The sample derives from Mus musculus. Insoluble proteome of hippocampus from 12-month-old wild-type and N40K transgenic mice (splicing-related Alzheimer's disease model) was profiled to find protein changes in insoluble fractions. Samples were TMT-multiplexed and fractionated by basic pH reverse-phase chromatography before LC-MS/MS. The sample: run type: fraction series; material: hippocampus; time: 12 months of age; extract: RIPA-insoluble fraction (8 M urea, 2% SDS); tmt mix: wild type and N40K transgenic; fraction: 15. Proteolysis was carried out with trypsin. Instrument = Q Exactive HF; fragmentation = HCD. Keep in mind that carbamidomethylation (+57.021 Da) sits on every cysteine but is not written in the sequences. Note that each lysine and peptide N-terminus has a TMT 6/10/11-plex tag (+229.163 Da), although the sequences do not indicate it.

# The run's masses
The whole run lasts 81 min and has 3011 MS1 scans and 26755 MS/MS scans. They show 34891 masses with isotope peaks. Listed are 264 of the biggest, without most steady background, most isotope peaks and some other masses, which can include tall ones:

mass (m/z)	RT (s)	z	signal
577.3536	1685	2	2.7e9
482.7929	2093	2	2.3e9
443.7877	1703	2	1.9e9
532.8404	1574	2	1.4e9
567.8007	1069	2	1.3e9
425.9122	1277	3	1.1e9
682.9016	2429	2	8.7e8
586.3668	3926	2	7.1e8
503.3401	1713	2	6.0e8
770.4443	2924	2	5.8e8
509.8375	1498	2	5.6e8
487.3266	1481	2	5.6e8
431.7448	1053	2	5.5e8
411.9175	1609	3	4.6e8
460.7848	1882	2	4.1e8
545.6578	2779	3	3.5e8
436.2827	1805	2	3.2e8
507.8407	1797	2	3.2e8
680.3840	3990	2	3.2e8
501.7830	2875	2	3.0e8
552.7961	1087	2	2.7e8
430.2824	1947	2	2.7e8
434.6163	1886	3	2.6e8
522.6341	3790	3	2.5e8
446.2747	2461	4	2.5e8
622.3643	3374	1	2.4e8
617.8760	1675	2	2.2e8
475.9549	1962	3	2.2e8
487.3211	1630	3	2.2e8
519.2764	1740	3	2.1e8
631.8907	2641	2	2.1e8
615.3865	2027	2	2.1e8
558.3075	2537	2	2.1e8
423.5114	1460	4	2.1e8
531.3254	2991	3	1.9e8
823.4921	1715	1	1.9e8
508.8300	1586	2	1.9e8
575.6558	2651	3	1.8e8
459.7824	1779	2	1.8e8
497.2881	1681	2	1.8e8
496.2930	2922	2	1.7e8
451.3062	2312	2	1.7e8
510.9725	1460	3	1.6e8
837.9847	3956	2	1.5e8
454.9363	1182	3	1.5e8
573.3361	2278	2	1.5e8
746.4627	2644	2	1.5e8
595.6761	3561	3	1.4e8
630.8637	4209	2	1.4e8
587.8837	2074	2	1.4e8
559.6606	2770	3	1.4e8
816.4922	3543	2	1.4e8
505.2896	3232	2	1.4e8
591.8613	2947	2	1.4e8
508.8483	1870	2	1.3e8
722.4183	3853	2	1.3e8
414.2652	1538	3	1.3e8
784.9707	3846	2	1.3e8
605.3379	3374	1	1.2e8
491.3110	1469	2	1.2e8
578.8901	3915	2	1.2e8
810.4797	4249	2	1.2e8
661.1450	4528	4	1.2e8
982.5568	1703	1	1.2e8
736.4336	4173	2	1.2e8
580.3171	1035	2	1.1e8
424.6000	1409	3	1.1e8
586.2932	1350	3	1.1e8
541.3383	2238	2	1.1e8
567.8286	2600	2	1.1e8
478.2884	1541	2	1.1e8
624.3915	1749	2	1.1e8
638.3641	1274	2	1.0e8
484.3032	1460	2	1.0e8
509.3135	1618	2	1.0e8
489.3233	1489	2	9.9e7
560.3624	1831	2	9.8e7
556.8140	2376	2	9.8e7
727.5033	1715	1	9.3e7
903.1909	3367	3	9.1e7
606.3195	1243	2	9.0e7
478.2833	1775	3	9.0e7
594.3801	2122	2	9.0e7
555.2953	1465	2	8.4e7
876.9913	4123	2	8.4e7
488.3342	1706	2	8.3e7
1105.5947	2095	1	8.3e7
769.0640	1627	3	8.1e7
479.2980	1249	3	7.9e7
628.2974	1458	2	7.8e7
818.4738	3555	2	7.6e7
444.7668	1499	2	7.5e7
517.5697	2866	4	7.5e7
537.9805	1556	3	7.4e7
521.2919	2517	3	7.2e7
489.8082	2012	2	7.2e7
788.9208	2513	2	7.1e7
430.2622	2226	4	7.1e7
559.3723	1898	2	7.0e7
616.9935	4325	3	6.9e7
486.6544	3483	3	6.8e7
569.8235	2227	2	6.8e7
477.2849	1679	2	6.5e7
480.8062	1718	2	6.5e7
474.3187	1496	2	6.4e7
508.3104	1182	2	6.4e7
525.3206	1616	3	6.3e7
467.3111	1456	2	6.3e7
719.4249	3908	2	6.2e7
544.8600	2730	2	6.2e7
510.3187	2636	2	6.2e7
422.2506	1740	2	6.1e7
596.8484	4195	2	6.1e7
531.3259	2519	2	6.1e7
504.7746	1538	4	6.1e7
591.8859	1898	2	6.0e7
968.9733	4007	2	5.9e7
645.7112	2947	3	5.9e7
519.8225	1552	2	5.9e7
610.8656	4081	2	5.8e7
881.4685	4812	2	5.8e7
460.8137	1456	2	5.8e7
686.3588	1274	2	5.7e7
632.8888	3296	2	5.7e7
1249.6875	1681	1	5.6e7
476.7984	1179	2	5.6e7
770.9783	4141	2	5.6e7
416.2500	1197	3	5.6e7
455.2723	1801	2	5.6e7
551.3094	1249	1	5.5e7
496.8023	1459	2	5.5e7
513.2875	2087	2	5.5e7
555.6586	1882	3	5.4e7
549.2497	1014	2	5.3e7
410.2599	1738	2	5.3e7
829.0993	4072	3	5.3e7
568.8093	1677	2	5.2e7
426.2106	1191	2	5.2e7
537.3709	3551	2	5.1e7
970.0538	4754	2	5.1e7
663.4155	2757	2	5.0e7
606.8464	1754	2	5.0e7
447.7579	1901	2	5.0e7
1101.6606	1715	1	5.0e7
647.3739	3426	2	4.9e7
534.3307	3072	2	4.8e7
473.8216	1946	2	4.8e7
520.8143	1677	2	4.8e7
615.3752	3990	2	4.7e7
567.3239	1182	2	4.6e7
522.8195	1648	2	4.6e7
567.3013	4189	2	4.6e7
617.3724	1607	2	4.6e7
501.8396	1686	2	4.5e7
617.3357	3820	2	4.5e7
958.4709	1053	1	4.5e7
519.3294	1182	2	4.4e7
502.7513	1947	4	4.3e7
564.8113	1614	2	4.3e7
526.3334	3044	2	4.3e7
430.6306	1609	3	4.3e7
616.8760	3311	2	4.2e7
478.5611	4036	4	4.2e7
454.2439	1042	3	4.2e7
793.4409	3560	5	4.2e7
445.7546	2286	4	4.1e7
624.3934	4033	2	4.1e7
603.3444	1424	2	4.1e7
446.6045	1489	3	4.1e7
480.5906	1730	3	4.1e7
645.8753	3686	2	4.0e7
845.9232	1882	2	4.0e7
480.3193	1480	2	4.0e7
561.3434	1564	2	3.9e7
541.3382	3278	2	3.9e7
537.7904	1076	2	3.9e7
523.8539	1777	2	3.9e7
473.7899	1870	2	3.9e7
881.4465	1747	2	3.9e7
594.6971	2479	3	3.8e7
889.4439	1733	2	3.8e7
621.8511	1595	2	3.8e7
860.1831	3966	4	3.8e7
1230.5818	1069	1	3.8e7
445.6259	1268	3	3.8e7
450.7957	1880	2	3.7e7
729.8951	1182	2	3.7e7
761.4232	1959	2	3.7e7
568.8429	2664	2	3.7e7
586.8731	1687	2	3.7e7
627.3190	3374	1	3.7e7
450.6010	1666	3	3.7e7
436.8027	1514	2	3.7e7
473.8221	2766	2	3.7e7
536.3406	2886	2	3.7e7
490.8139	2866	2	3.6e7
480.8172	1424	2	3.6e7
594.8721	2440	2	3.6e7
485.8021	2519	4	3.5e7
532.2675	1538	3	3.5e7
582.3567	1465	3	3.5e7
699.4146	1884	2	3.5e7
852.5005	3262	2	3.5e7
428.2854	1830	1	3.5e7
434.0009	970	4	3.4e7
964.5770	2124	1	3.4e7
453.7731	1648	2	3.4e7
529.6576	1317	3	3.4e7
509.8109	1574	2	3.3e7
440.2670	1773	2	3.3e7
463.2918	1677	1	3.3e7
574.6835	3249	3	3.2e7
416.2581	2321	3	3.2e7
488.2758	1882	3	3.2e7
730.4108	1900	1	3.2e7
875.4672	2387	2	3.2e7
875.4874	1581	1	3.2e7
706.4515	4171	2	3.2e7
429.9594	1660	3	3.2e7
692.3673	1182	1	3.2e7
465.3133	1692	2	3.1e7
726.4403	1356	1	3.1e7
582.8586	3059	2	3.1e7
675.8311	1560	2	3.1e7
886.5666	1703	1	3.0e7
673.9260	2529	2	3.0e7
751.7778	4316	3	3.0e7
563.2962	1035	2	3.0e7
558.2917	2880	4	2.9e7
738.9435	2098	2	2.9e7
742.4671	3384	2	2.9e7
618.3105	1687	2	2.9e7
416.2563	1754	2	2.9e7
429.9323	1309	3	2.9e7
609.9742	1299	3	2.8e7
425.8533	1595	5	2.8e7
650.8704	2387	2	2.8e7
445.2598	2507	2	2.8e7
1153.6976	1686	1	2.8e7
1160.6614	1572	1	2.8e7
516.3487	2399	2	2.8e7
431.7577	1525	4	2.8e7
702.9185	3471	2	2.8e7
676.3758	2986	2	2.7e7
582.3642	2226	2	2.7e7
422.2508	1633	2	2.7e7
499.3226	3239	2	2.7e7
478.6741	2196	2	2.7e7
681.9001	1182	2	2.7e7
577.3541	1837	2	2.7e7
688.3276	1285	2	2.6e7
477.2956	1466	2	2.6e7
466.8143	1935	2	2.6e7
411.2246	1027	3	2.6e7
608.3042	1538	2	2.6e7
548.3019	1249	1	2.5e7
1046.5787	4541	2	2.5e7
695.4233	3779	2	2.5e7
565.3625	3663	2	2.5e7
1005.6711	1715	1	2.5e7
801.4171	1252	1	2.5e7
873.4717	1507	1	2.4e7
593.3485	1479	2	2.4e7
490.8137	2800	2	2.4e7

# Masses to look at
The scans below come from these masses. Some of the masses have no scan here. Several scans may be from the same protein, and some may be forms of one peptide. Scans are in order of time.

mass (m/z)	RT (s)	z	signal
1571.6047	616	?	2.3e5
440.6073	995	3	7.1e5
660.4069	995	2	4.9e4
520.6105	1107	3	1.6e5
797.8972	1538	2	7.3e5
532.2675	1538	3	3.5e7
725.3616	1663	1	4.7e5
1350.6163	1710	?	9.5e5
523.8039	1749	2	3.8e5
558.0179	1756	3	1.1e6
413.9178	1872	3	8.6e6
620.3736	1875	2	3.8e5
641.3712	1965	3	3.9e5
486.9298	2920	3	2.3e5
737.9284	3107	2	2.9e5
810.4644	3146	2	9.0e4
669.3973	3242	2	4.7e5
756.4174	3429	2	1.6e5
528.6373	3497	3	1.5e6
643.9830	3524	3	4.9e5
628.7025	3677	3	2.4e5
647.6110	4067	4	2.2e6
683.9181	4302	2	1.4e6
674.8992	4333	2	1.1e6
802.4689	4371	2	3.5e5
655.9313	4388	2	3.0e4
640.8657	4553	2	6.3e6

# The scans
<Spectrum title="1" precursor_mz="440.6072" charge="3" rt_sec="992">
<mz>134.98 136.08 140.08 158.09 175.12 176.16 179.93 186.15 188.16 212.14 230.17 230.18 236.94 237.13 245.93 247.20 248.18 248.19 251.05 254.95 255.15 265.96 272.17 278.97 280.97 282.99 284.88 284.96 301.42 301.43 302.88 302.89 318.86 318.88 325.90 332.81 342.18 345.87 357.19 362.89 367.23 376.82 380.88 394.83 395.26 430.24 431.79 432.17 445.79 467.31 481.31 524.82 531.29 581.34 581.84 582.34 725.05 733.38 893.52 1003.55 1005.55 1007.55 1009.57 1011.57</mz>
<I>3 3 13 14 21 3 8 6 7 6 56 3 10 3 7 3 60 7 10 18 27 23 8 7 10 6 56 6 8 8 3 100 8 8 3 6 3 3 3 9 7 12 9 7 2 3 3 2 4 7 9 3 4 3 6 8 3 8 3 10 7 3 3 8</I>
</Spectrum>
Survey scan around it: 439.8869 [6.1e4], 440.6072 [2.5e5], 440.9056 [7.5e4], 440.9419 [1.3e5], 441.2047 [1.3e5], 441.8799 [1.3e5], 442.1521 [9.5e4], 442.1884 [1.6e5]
Plausible peptides: {"KTTTASPR": "probable"}
Labelled peaks:
158.09  y1-NH3
175.12  y1
230.17  intact tag
255.15  y2-NH3
272.17  y2
342.18  y3-NH3
395.26  b3++
430.24  y4
445.79  b4++
481.31  b5++
524.82  b6++
531.29  y5
733.38  y7

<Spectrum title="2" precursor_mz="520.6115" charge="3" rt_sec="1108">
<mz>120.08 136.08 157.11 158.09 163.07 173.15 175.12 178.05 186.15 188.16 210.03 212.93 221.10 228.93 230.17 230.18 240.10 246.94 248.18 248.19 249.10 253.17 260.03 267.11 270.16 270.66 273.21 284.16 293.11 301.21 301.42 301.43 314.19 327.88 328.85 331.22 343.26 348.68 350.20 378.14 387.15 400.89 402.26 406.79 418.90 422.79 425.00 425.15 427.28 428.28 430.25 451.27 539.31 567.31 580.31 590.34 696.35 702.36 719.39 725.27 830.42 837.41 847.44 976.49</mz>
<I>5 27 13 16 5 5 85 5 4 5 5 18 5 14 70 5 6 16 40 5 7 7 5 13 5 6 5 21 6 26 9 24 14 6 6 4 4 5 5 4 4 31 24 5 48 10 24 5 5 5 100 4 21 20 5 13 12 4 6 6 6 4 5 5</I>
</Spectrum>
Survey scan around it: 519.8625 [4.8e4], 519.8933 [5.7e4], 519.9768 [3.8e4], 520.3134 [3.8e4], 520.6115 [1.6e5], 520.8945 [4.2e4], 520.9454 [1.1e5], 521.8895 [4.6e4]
Plausible peptides: {"AEHEQEYIRR": "confident"}
Labelled peaks:
136.08  Y immonium
157.11  y1-H2O
158.09  y1-NH3
175.12  y1
230.17  intact tag
249.10  EH-H2O internal
267.11  EH internal
273.21  a1
284.16  b3++
293.11  EY internal
301.21  b1
314.19  y2-NH3
331.22  y2
348.68  b4++
387.15  EQE internal
402.26  a2
427.28  y3-NH3
430.25  b2
539.31  a3
567.31  b3
590.34  y4-NH3
696.35  b4
719.39  y5-NH3
847.44  y6-NH3
976.49  y7-NH3

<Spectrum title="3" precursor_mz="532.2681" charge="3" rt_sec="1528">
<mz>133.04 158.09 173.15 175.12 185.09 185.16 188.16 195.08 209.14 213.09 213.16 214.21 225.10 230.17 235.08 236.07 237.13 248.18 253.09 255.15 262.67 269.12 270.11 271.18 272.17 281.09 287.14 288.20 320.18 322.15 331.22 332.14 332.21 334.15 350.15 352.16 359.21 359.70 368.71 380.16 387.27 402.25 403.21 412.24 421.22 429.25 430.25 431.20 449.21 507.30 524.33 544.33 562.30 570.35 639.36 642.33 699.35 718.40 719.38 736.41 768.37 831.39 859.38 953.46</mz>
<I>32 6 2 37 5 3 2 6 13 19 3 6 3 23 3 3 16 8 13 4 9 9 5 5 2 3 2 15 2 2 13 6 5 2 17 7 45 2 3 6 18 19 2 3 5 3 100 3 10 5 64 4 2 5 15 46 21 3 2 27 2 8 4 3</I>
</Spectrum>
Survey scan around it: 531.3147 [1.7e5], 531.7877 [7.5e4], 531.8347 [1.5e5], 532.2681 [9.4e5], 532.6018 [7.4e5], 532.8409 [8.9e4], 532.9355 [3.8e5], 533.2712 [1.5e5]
Plausible peptides: {"EAPDGCPDHVLR": "confident"}
Labelled peaks:
133.04  C(cam) immonium
158.09  y1-NH3
175.12  y1
185.09  PD-CO internal
185.16  VL-CO internal
209.14  HV-CO internal
213.09  PD internal
213.16  VL internal
225.10  DH-CO internal
230.17  intact tag
237.13  HV internal
253.09  DH internal
262.67  y4++
270.11  PDG internal
271.18  y2-NH3
288.20  y2
320.18  y5++
331.22  a1
350.15  PDH internal
352.16  DHV internal
359.21  b1
359.70  y6-H2O++
368.71  y6++
387.27  y3
402.25  a2
412.24  b2-H2O
430.25  b2
449.21  PDHV internal
507.30  y4-NH3
524.33  y4
562.30  PDHVL internal
639.36  y5
642.33  b4
699.35  b5
718.40  y6-H2O
719.38  y6-NH3
736.41  y6
831.39  a6
859.38  b6
953.46  y8

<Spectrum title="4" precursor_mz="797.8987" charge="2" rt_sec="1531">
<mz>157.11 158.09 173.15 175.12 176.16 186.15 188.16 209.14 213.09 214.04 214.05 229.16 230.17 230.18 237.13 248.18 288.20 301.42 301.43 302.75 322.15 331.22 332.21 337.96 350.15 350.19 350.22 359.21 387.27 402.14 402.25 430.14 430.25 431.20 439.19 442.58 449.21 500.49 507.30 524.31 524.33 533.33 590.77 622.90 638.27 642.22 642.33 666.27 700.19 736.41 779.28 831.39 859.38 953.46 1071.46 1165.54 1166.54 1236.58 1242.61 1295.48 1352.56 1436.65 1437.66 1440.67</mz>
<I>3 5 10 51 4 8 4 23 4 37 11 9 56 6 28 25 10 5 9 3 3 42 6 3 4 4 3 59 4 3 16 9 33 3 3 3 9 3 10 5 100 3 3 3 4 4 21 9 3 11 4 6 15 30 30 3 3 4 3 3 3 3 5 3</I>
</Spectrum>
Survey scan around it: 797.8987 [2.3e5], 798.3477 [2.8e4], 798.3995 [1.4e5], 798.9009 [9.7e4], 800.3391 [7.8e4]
The same neutral mass as scan 3, at another charge and at about the same time. The peaks in common include that scan's b4, b6, y1, y2, y3, y4, y6 and y8.
Plausible peptides: {"EAPDGCPDHVLR": "confident"}
Labelled peaks:
157.11  y1-H2O
158.09  y1-NH3
175.12  y1
209.14  HV-CO internal
213.09  PD internal
230.17  intact tag
237.13  HV internal
288.20  y2
331.22  a1
350.15  PDH internal
350.22  HVL internal
359.21  b1
387.27  y3
402.25  a2
430.14  PDGC internal
430.25  b2
449.21  PDHV internal
507.30  y4-NH3
524.33  y4
642.22  PDGCPD internal
642.33  b4
736.41  y6
831.39  a6
859.38  b6
953.46  y8
1071.46  b8
1165.54  y10
1166.54  y10 isotope
1236.58  y11

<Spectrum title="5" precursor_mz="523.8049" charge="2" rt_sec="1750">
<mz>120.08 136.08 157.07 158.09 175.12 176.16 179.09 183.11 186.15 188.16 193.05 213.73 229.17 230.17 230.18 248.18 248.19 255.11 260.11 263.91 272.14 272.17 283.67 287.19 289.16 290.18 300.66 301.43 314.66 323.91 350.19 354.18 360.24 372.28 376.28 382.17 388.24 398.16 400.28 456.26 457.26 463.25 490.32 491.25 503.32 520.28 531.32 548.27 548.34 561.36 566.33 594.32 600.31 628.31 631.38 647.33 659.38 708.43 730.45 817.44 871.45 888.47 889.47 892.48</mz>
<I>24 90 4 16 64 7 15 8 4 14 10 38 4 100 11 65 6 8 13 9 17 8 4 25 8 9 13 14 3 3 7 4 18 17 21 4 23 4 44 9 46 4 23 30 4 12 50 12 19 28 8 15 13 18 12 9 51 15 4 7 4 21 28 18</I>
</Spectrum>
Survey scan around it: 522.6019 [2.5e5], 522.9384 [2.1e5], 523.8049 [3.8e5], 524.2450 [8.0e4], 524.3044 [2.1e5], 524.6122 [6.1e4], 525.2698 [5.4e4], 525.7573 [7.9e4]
Plausible peptides: {"GLMQVNR": "likely"}
Labelled peaks:
158.09  y1-NH3
175.12  y1
230.17  intact tag
272.14  y2-NH3
287.19  b1
289.16  y2
372.28  a2
400.28  b2
503.32  a3
531.32  b3
631.38  a4
647.33  y5
659.38  b4

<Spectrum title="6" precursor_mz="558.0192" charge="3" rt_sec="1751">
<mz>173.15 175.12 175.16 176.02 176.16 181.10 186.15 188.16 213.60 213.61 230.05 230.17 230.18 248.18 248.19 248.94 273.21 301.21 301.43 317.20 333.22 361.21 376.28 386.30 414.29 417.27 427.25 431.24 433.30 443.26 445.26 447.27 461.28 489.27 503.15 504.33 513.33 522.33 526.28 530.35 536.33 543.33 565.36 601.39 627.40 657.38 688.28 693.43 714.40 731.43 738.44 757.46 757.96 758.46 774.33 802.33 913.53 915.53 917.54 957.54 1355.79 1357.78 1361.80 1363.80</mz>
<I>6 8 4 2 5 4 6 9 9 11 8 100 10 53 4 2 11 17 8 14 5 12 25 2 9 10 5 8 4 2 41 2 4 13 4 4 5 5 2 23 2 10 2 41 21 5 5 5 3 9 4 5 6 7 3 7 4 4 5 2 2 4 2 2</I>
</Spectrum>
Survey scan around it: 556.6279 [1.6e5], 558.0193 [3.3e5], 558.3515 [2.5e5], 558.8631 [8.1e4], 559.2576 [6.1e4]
Plausible peptides: {"ALENGKPQK": "confident"}
Labelled peaks:
230.17  intact tag
273.21  a1
301.21  b1
376.28  y1
386.30  a2
414.29  b2
504.33  y2
536.33  b6++
543.33  b3
565.36  y6++
601.39  y3
657.38  b4
714.40  b5

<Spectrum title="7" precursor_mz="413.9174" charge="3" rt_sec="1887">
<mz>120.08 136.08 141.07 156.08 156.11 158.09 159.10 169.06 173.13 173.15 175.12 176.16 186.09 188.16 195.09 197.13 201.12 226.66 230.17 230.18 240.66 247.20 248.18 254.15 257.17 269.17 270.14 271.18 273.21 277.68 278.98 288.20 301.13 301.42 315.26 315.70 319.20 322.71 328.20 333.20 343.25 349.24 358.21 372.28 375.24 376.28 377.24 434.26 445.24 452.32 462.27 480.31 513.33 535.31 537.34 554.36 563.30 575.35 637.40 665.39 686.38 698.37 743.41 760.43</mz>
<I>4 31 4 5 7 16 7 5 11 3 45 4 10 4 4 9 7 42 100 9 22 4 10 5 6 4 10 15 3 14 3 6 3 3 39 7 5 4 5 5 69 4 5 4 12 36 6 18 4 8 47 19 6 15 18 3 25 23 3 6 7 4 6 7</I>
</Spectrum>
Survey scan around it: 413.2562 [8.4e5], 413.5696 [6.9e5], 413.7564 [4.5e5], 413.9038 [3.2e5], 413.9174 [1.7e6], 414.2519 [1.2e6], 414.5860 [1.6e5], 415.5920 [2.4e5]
Plausible peptides: {"LHGQLSSLR": "confident"}
Labelled peaks:
158.09  y1-NH3
173.13  LS-CO internal
175.12  y1
186.09  GQ internal
195.09  HG internal
201.12  LS internal
230.17  intact tag
240.66  b2++
254.15  y7+++
269.17  b3++
271.18  y2-NH3
288.20  y2
315.26  a1
333.20  b4++
343.25  b1
358.21  y3-NH3
375.24  y3
445.24  y4-NH3
452.32  a2
462.27  y4
480.31  b2
537.34  b3
575.35  y5
637.40  a4
665.39  b4
686.38  y6-NH3
743.41  y7-NH3
760.43  y7

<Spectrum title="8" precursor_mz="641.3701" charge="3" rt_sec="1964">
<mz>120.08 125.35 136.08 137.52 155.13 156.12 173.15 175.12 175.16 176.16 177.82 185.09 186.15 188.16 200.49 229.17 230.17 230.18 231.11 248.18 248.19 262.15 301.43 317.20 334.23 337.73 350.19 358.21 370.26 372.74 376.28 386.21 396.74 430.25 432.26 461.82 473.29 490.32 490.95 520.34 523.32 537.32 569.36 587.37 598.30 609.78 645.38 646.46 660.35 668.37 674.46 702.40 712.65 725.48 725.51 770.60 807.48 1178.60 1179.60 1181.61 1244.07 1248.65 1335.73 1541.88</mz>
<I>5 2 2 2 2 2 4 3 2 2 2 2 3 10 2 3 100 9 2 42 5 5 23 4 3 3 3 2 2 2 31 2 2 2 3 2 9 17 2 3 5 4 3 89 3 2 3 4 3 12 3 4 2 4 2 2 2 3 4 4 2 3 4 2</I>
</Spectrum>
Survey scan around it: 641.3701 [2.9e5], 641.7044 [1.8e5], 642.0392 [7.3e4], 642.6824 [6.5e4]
Plausible peptides: {"SKPSSQFDPNK": "confident"}
Labelled peaks:
120.08  F immonium
230.17  intact tag
317.20  b1
337.73  b2++
376.28  y1
473.29  b5++
490.32  y2
537.32  b6++
569.36  y3-H2O
587.37  y3
646.46  a2
668.37  b8++
674.46  b2
702.40  y4
1248.65  y9
1335.73  b8

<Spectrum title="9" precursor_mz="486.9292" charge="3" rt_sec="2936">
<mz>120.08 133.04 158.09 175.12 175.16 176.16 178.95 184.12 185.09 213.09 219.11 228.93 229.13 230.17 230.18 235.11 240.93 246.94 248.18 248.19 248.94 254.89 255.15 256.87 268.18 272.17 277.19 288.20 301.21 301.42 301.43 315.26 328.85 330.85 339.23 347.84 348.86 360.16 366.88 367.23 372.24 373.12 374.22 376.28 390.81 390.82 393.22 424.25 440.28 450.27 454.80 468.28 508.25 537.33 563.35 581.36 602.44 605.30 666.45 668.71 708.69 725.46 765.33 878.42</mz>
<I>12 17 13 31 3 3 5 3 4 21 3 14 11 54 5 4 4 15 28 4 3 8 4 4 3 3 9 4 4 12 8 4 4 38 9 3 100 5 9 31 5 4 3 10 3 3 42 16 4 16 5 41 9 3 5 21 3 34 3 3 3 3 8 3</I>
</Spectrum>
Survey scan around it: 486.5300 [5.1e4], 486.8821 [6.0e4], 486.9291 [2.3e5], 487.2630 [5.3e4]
Plausible peptides: {"HTLLCPDFAR": "confident"}
Labelled peaks:
120.08  F immonium
133.04  C(cam) immonium
158.09  y1-NH3
175.12  y1
184.12  b1++
229.13  y2-NH3
230.17  intact tag
339.23  a1
360.16  PDF internal
367.23  b1
373.12  CPD internal
393.22  y3
440.28  a2
450.27  b2-H2O
468.28  b2
508.25  y4
563.35  b3-H2O
581.36  b3
605.30  y5
765.33  y6
878.42  y7

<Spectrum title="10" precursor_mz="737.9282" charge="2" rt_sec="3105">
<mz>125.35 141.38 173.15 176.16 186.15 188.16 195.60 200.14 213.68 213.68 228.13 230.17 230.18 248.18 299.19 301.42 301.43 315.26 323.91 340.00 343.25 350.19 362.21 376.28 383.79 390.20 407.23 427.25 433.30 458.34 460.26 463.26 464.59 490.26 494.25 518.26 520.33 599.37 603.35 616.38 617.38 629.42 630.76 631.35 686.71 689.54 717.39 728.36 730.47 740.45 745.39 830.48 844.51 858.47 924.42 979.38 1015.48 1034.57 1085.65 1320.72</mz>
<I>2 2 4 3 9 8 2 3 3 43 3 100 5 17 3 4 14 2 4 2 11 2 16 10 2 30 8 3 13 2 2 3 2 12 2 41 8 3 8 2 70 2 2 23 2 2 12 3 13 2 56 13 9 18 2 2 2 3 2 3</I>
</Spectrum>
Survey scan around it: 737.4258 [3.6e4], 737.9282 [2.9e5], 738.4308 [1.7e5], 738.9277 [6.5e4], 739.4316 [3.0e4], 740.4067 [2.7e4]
Plausible peptides: {"CQLNLPSGK": "confident"}
Labelled peaks:
200.14  LN-CO internal
228.13  LN internal
230.17  intact tag
362.21  a1
376.28  y1
390.20  b1
433.30  y2
490.26  a2
518.26  b2
520.33  y3
599.37  y4-H2O
603.35  a3
617.38  y4
631.35  b3
717.39  a4
728.36  b4-NH3
730.47  y5
745.39  b4
830.48  a5
844.51  y6
858.47  b5
1085.65  y8

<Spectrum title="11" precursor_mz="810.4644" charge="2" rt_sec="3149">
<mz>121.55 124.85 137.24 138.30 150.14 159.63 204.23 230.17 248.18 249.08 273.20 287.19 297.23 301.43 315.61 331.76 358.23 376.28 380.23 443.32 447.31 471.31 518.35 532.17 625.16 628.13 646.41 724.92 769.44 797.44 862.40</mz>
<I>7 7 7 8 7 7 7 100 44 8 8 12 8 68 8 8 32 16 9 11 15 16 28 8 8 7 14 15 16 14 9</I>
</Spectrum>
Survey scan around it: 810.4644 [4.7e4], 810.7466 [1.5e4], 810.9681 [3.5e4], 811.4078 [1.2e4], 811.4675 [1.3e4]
Plausible peptides: {"GALM(+15.99)NEIQAAK": "confident"}
Labelled peaks:
230.17  intact tag
287.19  b1
358.23  b2
376.28  y1
443.32  a3
447.31  y2
471.31  b3
518.35  y3
646.41  y4
797.44  b6-CH4SO

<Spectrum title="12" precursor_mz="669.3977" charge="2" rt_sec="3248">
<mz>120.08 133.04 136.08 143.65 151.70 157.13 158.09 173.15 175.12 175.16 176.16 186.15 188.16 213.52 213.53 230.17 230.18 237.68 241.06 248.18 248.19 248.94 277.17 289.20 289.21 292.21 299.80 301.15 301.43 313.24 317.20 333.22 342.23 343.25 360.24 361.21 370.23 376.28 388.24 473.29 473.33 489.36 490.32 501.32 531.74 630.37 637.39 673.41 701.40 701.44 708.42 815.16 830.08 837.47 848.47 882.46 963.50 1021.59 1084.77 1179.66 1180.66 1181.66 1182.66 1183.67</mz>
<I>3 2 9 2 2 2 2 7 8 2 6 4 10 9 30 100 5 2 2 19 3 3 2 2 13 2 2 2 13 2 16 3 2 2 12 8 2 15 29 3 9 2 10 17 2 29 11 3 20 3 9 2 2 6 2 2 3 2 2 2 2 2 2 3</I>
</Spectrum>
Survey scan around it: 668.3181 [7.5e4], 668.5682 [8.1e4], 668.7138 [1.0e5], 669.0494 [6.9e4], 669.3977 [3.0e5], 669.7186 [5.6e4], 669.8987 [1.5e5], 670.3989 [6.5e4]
Plausible peptides: {"SAIEAFNK": "confident"}
Labelled peaks:
120.08  F immonium
230.17  intact tag
289.21  a1
317.20  b1
360.24  a2
370.23  b2-H2O
376.28  y1
388.24  b2
473.29  y2-NH3
473.33  a3
490.32  y2
501.32  b3
630.37  b4
637.39  y3
673.41  a5
701.40  b5
708.42  y4
837.47  y5
848.47  b6
1021.59  y7

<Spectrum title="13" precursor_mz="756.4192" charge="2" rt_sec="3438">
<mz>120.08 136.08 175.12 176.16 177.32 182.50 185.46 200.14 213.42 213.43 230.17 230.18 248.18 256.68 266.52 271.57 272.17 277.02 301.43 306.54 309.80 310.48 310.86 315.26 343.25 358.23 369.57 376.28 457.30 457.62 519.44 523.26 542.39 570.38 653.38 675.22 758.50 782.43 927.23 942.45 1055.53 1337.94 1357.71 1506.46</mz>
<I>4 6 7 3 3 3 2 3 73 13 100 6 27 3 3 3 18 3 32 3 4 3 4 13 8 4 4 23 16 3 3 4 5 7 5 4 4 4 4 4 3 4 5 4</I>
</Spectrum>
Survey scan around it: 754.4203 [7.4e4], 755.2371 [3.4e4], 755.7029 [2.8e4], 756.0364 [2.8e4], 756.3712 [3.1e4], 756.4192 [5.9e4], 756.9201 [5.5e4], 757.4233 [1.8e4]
Plausible peptides: {"INICENYK": "confident"}
Labelled peaks:
136.08  Y immonium
230.17  intact tag
315.26  a1
343.25  b1
376.28  y1
457.30  b2
542.39  a3
570.38  b3
653.38  y3
782.43  y4
942.45  y5
1055.53  y6

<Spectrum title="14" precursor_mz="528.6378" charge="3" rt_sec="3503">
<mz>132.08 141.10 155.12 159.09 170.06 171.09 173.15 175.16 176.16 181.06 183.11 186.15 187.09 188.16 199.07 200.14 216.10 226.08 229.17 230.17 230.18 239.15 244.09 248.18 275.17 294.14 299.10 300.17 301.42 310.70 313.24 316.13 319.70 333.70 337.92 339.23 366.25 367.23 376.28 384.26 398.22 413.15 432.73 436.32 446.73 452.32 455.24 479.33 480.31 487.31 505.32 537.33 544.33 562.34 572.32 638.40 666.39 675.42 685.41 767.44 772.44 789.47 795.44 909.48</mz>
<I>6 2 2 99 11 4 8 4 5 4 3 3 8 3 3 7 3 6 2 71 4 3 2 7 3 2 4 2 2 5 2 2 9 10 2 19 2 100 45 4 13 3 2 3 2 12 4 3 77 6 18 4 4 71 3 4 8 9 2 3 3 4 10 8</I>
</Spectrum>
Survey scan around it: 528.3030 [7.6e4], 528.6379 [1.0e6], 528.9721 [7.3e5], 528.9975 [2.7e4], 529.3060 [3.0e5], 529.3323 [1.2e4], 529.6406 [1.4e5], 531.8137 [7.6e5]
Plausible peptides: {"HLWENLGEK": "confident"}
Labelled peaks:
159.09  W immonium
226.08  EN-H2O internal
230.17  intact tag
244.09  EN internal
300.17  LW internal
316.13  WE internal
333.70  b3++
339.23  a1
367.23  b1
376.28  y1
398.22  b4++
446.73  b5-NH3++
452.32  a2
455.24  b5++
480.31  b2
487.31  y2-H2O
505.32  y2
544.33  y3-H2O
562.34  y3
638.40  a3
666.39  b3
675.42  y4
767.44  a4
772.44  y5-NH3
789.47  y5
795.44  b4
909.48  b5

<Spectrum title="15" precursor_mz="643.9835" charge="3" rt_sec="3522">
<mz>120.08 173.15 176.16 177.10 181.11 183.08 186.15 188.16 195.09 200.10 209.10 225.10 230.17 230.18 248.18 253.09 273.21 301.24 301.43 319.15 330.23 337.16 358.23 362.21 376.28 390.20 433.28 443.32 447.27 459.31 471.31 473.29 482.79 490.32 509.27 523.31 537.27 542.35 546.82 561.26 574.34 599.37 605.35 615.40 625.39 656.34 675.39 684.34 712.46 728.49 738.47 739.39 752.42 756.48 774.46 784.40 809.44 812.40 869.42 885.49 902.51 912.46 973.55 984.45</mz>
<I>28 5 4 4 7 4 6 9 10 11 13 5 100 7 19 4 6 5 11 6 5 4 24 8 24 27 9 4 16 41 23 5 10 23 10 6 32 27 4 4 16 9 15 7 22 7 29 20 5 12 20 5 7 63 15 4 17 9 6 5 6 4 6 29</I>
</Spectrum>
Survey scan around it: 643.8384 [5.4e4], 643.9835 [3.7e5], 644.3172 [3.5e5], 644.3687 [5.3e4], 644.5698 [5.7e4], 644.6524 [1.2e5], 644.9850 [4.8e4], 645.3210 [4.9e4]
Plausible peptides: {"CFFQGDHGFDNK": "confident"}
Labelled peaks:
120.08  F immonium
230.17  intact tag
362.21  a1
376.28  y1
390.20  b1
473.29  y2-NH3
490.32  y2
509.27  a2
537.27  b2
561.26  b7++
605.35  y3
656.34  a3
684.34  b3
752.42  y4
784.40  a4
809.44  y5
812.40  b4
869.42  b5
984.45  b6

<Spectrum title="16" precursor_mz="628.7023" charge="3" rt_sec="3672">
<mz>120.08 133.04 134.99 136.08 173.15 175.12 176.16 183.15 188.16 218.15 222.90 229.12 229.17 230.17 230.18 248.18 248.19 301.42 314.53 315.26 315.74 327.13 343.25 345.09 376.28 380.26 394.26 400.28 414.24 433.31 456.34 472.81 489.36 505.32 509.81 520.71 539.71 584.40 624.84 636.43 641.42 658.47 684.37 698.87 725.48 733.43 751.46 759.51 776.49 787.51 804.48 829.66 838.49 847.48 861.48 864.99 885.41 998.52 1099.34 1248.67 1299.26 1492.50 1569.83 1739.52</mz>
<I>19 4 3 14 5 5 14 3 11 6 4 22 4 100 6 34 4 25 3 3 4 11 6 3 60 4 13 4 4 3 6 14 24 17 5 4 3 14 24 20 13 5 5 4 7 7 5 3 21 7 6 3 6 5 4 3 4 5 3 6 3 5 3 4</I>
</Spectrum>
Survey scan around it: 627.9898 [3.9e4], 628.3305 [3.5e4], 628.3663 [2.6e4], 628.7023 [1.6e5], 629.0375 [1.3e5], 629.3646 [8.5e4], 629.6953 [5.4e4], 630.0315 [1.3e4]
Plausible peptides: {"KAEVCSDFLK": "confident"}
Labelled peaks:
120.08  F immonium
133.04  C(cam) immonium
230.17  intact tag
376.28  y1
394.26  b3++
489.36  y2
624.84  b7++
636.43  y3
658.47  b2
751.46  y4
759.51  a3
787.51  b3
838.49  y5
998.52  y6
1248.67  b7
Likely interfering peptide: LLQGYHPNDIEK (3+, m/z 629.03): b2 456.34, y2 505.32, b3 584.40, b4 641.42, y4 733.43, b5 804.48, y5 847.48

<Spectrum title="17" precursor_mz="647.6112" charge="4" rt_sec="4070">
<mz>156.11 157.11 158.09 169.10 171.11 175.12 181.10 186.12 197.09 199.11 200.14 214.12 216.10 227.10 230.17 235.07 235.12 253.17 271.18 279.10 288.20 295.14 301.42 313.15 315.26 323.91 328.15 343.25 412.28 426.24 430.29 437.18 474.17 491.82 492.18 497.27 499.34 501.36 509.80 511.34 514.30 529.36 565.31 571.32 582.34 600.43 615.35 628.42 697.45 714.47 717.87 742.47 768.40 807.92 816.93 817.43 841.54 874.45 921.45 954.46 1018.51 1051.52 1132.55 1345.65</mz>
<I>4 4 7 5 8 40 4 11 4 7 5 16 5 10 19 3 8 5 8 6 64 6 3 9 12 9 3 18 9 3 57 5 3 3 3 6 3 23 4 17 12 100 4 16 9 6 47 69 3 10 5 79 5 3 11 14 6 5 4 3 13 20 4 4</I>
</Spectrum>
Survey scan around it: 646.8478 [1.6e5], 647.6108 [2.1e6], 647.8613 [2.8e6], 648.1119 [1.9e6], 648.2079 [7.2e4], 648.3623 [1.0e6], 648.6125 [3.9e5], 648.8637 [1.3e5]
Plausible peptides: {"ISVVNVNPTNIRPHSDTPEIR": "confident"}
Labelled peaks:
157.11  y1-H2O
158.09  y1-NH3
171.11  PT-CO internal
175.12  y1
181.10  PT-H2O internal
186.12  VN-CO internal
199.11  PT internal
214.12  VN internal
216.10  TN internal
227.10  PE internal
230.17  intact tag
235.12  PH internal
271.18  y2-NH3
288.20  y2
295.14  NPT-H2O internal
313.15  NPT internal
315.26  a1
328.15  TPE internal
343.25  b1
412.28  b2-H2O
426.24  PTNI internal
430.29  b2
437.18  PHSD internal
497.27  y4-NH3
501.36  a3
511.34  b3-H2O
514.30  y4
529.36  b3
582.34  PTNIR internal
600.43  a4
615.35  y5
628.42  b4
714.47  a5
717.87  y12++
742.47  b5
768.40  y13++
807.92  y14-H2O++
816.93  y14++
817.43  y14++ isotope
841.54  b6
954.46  y8
1051.52  y9

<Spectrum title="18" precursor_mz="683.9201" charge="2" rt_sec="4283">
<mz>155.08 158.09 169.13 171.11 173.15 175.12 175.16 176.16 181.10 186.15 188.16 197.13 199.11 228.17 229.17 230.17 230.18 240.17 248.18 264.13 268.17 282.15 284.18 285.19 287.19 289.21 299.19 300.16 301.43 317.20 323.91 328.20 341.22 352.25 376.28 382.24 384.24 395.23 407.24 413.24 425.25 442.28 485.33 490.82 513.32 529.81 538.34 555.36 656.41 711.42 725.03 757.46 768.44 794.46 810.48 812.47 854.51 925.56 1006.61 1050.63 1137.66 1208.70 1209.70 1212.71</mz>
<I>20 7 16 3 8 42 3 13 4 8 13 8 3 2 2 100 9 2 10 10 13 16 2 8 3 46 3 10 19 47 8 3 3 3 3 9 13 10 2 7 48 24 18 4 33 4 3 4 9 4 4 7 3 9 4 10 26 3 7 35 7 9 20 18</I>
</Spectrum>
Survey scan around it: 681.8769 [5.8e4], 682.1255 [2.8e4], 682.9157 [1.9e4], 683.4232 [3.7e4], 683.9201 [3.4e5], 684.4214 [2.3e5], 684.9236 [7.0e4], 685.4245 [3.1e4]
Plausible peptides: {"SPVPTTLPGLR": "confident"}
Labelled peaks:
155.08  PG internal
158.09  y1-NH3
169.13  PV-CO internal
171.11  GL internal
175.12  y1
181.10  PT-H2O internal
197.13  PV internal
199.11  PT internal
230.17  intact tag
268.17  LPG internal
282.15  PTT-H2O internal
289.21  a1
300.16  PTT internal
317.20  b1
328.20  y3-NH3
395.23  PVPT internal
413.24  PTTL internal
425.25  y4-NH3
442.28  y4
485.33  a3
513.32  b3
538.34  y5-NH3
555.36  y5
656.41  y6
711.42  b5
757.46  y7
794.46  b6-H2O
812.47  b6
854.51  y8
925.56  b7
1050.63  y10

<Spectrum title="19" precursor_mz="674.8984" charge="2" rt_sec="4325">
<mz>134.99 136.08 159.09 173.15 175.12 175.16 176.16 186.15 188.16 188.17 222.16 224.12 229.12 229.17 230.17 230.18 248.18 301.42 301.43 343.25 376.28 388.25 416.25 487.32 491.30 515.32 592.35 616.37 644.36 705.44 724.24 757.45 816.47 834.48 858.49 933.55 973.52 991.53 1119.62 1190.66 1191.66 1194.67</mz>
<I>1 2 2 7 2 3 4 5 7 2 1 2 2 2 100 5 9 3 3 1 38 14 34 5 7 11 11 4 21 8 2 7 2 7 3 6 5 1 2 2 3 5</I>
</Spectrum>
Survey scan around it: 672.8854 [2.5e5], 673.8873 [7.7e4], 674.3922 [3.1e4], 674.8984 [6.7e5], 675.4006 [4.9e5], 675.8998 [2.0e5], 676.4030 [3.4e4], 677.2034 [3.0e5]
Plausible peptides: {"WVELTDK": "confident"}
Labelled peaks:
159.09  W immonium
229.12  VE internal
230.17  intact tag
376.28  y1
388.25  a1
416.25  b1
487.32  a2
491.30  y2
515.32  b2
592.35  y3
616.37  a3
644.36  b3
705.44  y4
757.45  b4
816.47  y5-H2O
834.48  y5
858.49  b5
933.55  y6
973.52  b6

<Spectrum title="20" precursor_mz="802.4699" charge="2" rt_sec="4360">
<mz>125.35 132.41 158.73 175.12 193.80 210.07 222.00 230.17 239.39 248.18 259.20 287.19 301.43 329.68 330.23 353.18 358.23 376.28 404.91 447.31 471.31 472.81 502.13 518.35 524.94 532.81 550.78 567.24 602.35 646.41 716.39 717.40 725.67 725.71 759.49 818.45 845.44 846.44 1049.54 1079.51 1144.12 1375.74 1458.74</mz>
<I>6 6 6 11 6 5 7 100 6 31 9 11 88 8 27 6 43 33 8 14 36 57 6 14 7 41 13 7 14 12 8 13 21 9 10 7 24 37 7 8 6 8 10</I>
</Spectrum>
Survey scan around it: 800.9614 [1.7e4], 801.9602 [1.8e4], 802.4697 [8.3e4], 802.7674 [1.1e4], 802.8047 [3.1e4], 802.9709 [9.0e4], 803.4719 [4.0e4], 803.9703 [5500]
Against scan 11, this peptide measures about 15.99 Da lighter. Shared peaks include scan 11's b1, b2, b3, y1, y2, y3 and y4.
Plausible peptides: {"GALMNEIQAAK": "confident"}
Labelled peaks:
230.17  intact tag
259.20  a1
287.19  b1
330.23  a2
358.23  b2
376.28  y1
447.31  y2
471.31  b3
518.35  y3
602.35  b4
646.41  y4
716.39  b5
759.49  y5
845.44  b6

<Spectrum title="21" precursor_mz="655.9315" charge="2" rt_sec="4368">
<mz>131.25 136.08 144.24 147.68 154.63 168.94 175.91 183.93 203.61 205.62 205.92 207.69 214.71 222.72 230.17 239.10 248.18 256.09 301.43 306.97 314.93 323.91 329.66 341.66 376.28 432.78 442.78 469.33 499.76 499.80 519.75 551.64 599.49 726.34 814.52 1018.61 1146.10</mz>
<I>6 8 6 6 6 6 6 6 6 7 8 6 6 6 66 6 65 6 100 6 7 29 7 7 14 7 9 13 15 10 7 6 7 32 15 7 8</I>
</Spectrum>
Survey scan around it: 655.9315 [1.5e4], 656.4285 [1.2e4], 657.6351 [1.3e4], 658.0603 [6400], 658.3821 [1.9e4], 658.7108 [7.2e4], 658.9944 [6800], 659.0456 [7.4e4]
Plausible peptides: no reliable match

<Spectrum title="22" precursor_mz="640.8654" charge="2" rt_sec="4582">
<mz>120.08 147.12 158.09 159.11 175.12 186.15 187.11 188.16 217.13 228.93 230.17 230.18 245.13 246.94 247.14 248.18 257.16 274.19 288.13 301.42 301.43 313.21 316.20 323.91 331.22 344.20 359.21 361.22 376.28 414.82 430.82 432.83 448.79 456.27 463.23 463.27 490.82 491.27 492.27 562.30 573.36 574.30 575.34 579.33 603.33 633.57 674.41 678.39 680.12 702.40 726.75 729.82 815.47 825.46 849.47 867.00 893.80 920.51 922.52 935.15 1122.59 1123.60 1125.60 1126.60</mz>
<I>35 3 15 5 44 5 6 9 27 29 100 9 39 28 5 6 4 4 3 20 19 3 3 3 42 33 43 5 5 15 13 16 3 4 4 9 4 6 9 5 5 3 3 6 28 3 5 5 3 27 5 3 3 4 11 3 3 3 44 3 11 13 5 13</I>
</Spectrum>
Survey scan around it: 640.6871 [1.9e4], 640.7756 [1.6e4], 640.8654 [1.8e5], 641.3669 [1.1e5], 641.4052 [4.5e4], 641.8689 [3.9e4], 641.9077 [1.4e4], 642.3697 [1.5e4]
Plausible peptides: {"EPFVFASVR": "confident"}
Labelled peaks:
120.08  F immonium
158.09  y1-NH3
159.11  SV-CO internal
175.12  y1
187.11  SV internal
217.13  PF-CO internal
230.17  intact tag
245.13  PF internal
247.14  FV internal
257.16  y2-NH3
274.19  y2
331.22  a1
344.20  y3-NH3
359.21  b1
361.22  y3
456.27  b2
491.27  PFVF internal
562.30  y5-NH3
575.34  a3
579.33  y5
603.33  b3
674.41  a4
678.39  y6
702.40  b4
825.46  y7
849.47  b5
920.51  b6
922.52  y8

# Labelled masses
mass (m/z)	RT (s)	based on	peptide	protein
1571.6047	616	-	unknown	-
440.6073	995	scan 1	KTTTASPR	Macf1
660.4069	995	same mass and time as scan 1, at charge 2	KTTTASPR	Macf1
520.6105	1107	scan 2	AEHEQEYIRR	a variant or close relative of Tnik
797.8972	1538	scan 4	EAPDGCPDHVLR	Ncdn
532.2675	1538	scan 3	EAPDGCPDHVLR	Ncdn
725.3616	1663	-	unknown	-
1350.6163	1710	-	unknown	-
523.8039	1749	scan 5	GLMQVNR (uncertain)	Zc3h3, if the peptide is right
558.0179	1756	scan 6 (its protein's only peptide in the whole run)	ALENGKPQK	Elovl4 (rests on one peptide)
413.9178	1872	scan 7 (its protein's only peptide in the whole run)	LHGQLSSLR	Agap2 (rests on one peptide)
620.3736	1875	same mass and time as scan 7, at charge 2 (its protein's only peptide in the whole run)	LHGQLSSLR	Agap2 (rests on one peptide)
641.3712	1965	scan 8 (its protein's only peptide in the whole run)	SKPSSQFDPNK	Exosc10 (rests on one peptide)
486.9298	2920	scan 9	HTLLCPDFAR	Zc3h3
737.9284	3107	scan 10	CQLNLPSGK	Atp1a2
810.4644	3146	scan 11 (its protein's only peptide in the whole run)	GALM(+15.99)NEIQAAK	Rabgap1l (rests on one peptide)
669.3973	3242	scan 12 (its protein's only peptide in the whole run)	SAIEAFNK	Srp68 (rests on one peptide)
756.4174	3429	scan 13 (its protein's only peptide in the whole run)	INICENYK	Fchsd2 (rests on one peptide)
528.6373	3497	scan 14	HLWENLGEK	Macf1
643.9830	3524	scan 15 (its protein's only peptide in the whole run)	CFFQGDHGFDNK	Enpp2 (rests on one peptide)
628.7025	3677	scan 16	KAEVCSDFLK	Zc3h3
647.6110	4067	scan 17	ISVVNVNPTNIRPHSDTPEIR	Tnik
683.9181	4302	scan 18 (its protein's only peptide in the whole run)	SPVPTTLPGLR	Tns2 (rests on one peptide)
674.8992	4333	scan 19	WVELTDK	Macf1
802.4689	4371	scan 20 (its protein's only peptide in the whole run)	GALMNEIQAAK	Rabgap1l (rests on one peptide)
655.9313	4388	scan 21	unknown	-
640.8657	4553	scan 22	EPFVFASVR	Ncdn

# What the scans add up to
- Scans 1, 14 and 19: 3 peptides of Microtubule-actin cross-linking factor 1, isoforms 1/2/3/4 (Macf1, Q9QXZ0). These scans cover residues 4628-4634, 6158-6166 and 7341-7348 of its 7354 residues.
- Scans 2 and 17: 2 peptides of Traf2 and NCK-interacting protein kinase (Tnik, P83510) or of its close relatives.
- Scans 3, 4 and 22: 2 peptides of Neurochondrin (Ncdn, Q9Z0E0). These scans cover residues 93-104 and 389-397 of its 729 residues.
- Scans 9 and 16: 2 peptides of Zinc finger CCCH domain-containing protein 3 (Zc3h3, Q8CHP0). These scans cover residues 747-756 and 769-778 of its 950 residues. Scan 5 may belong here too.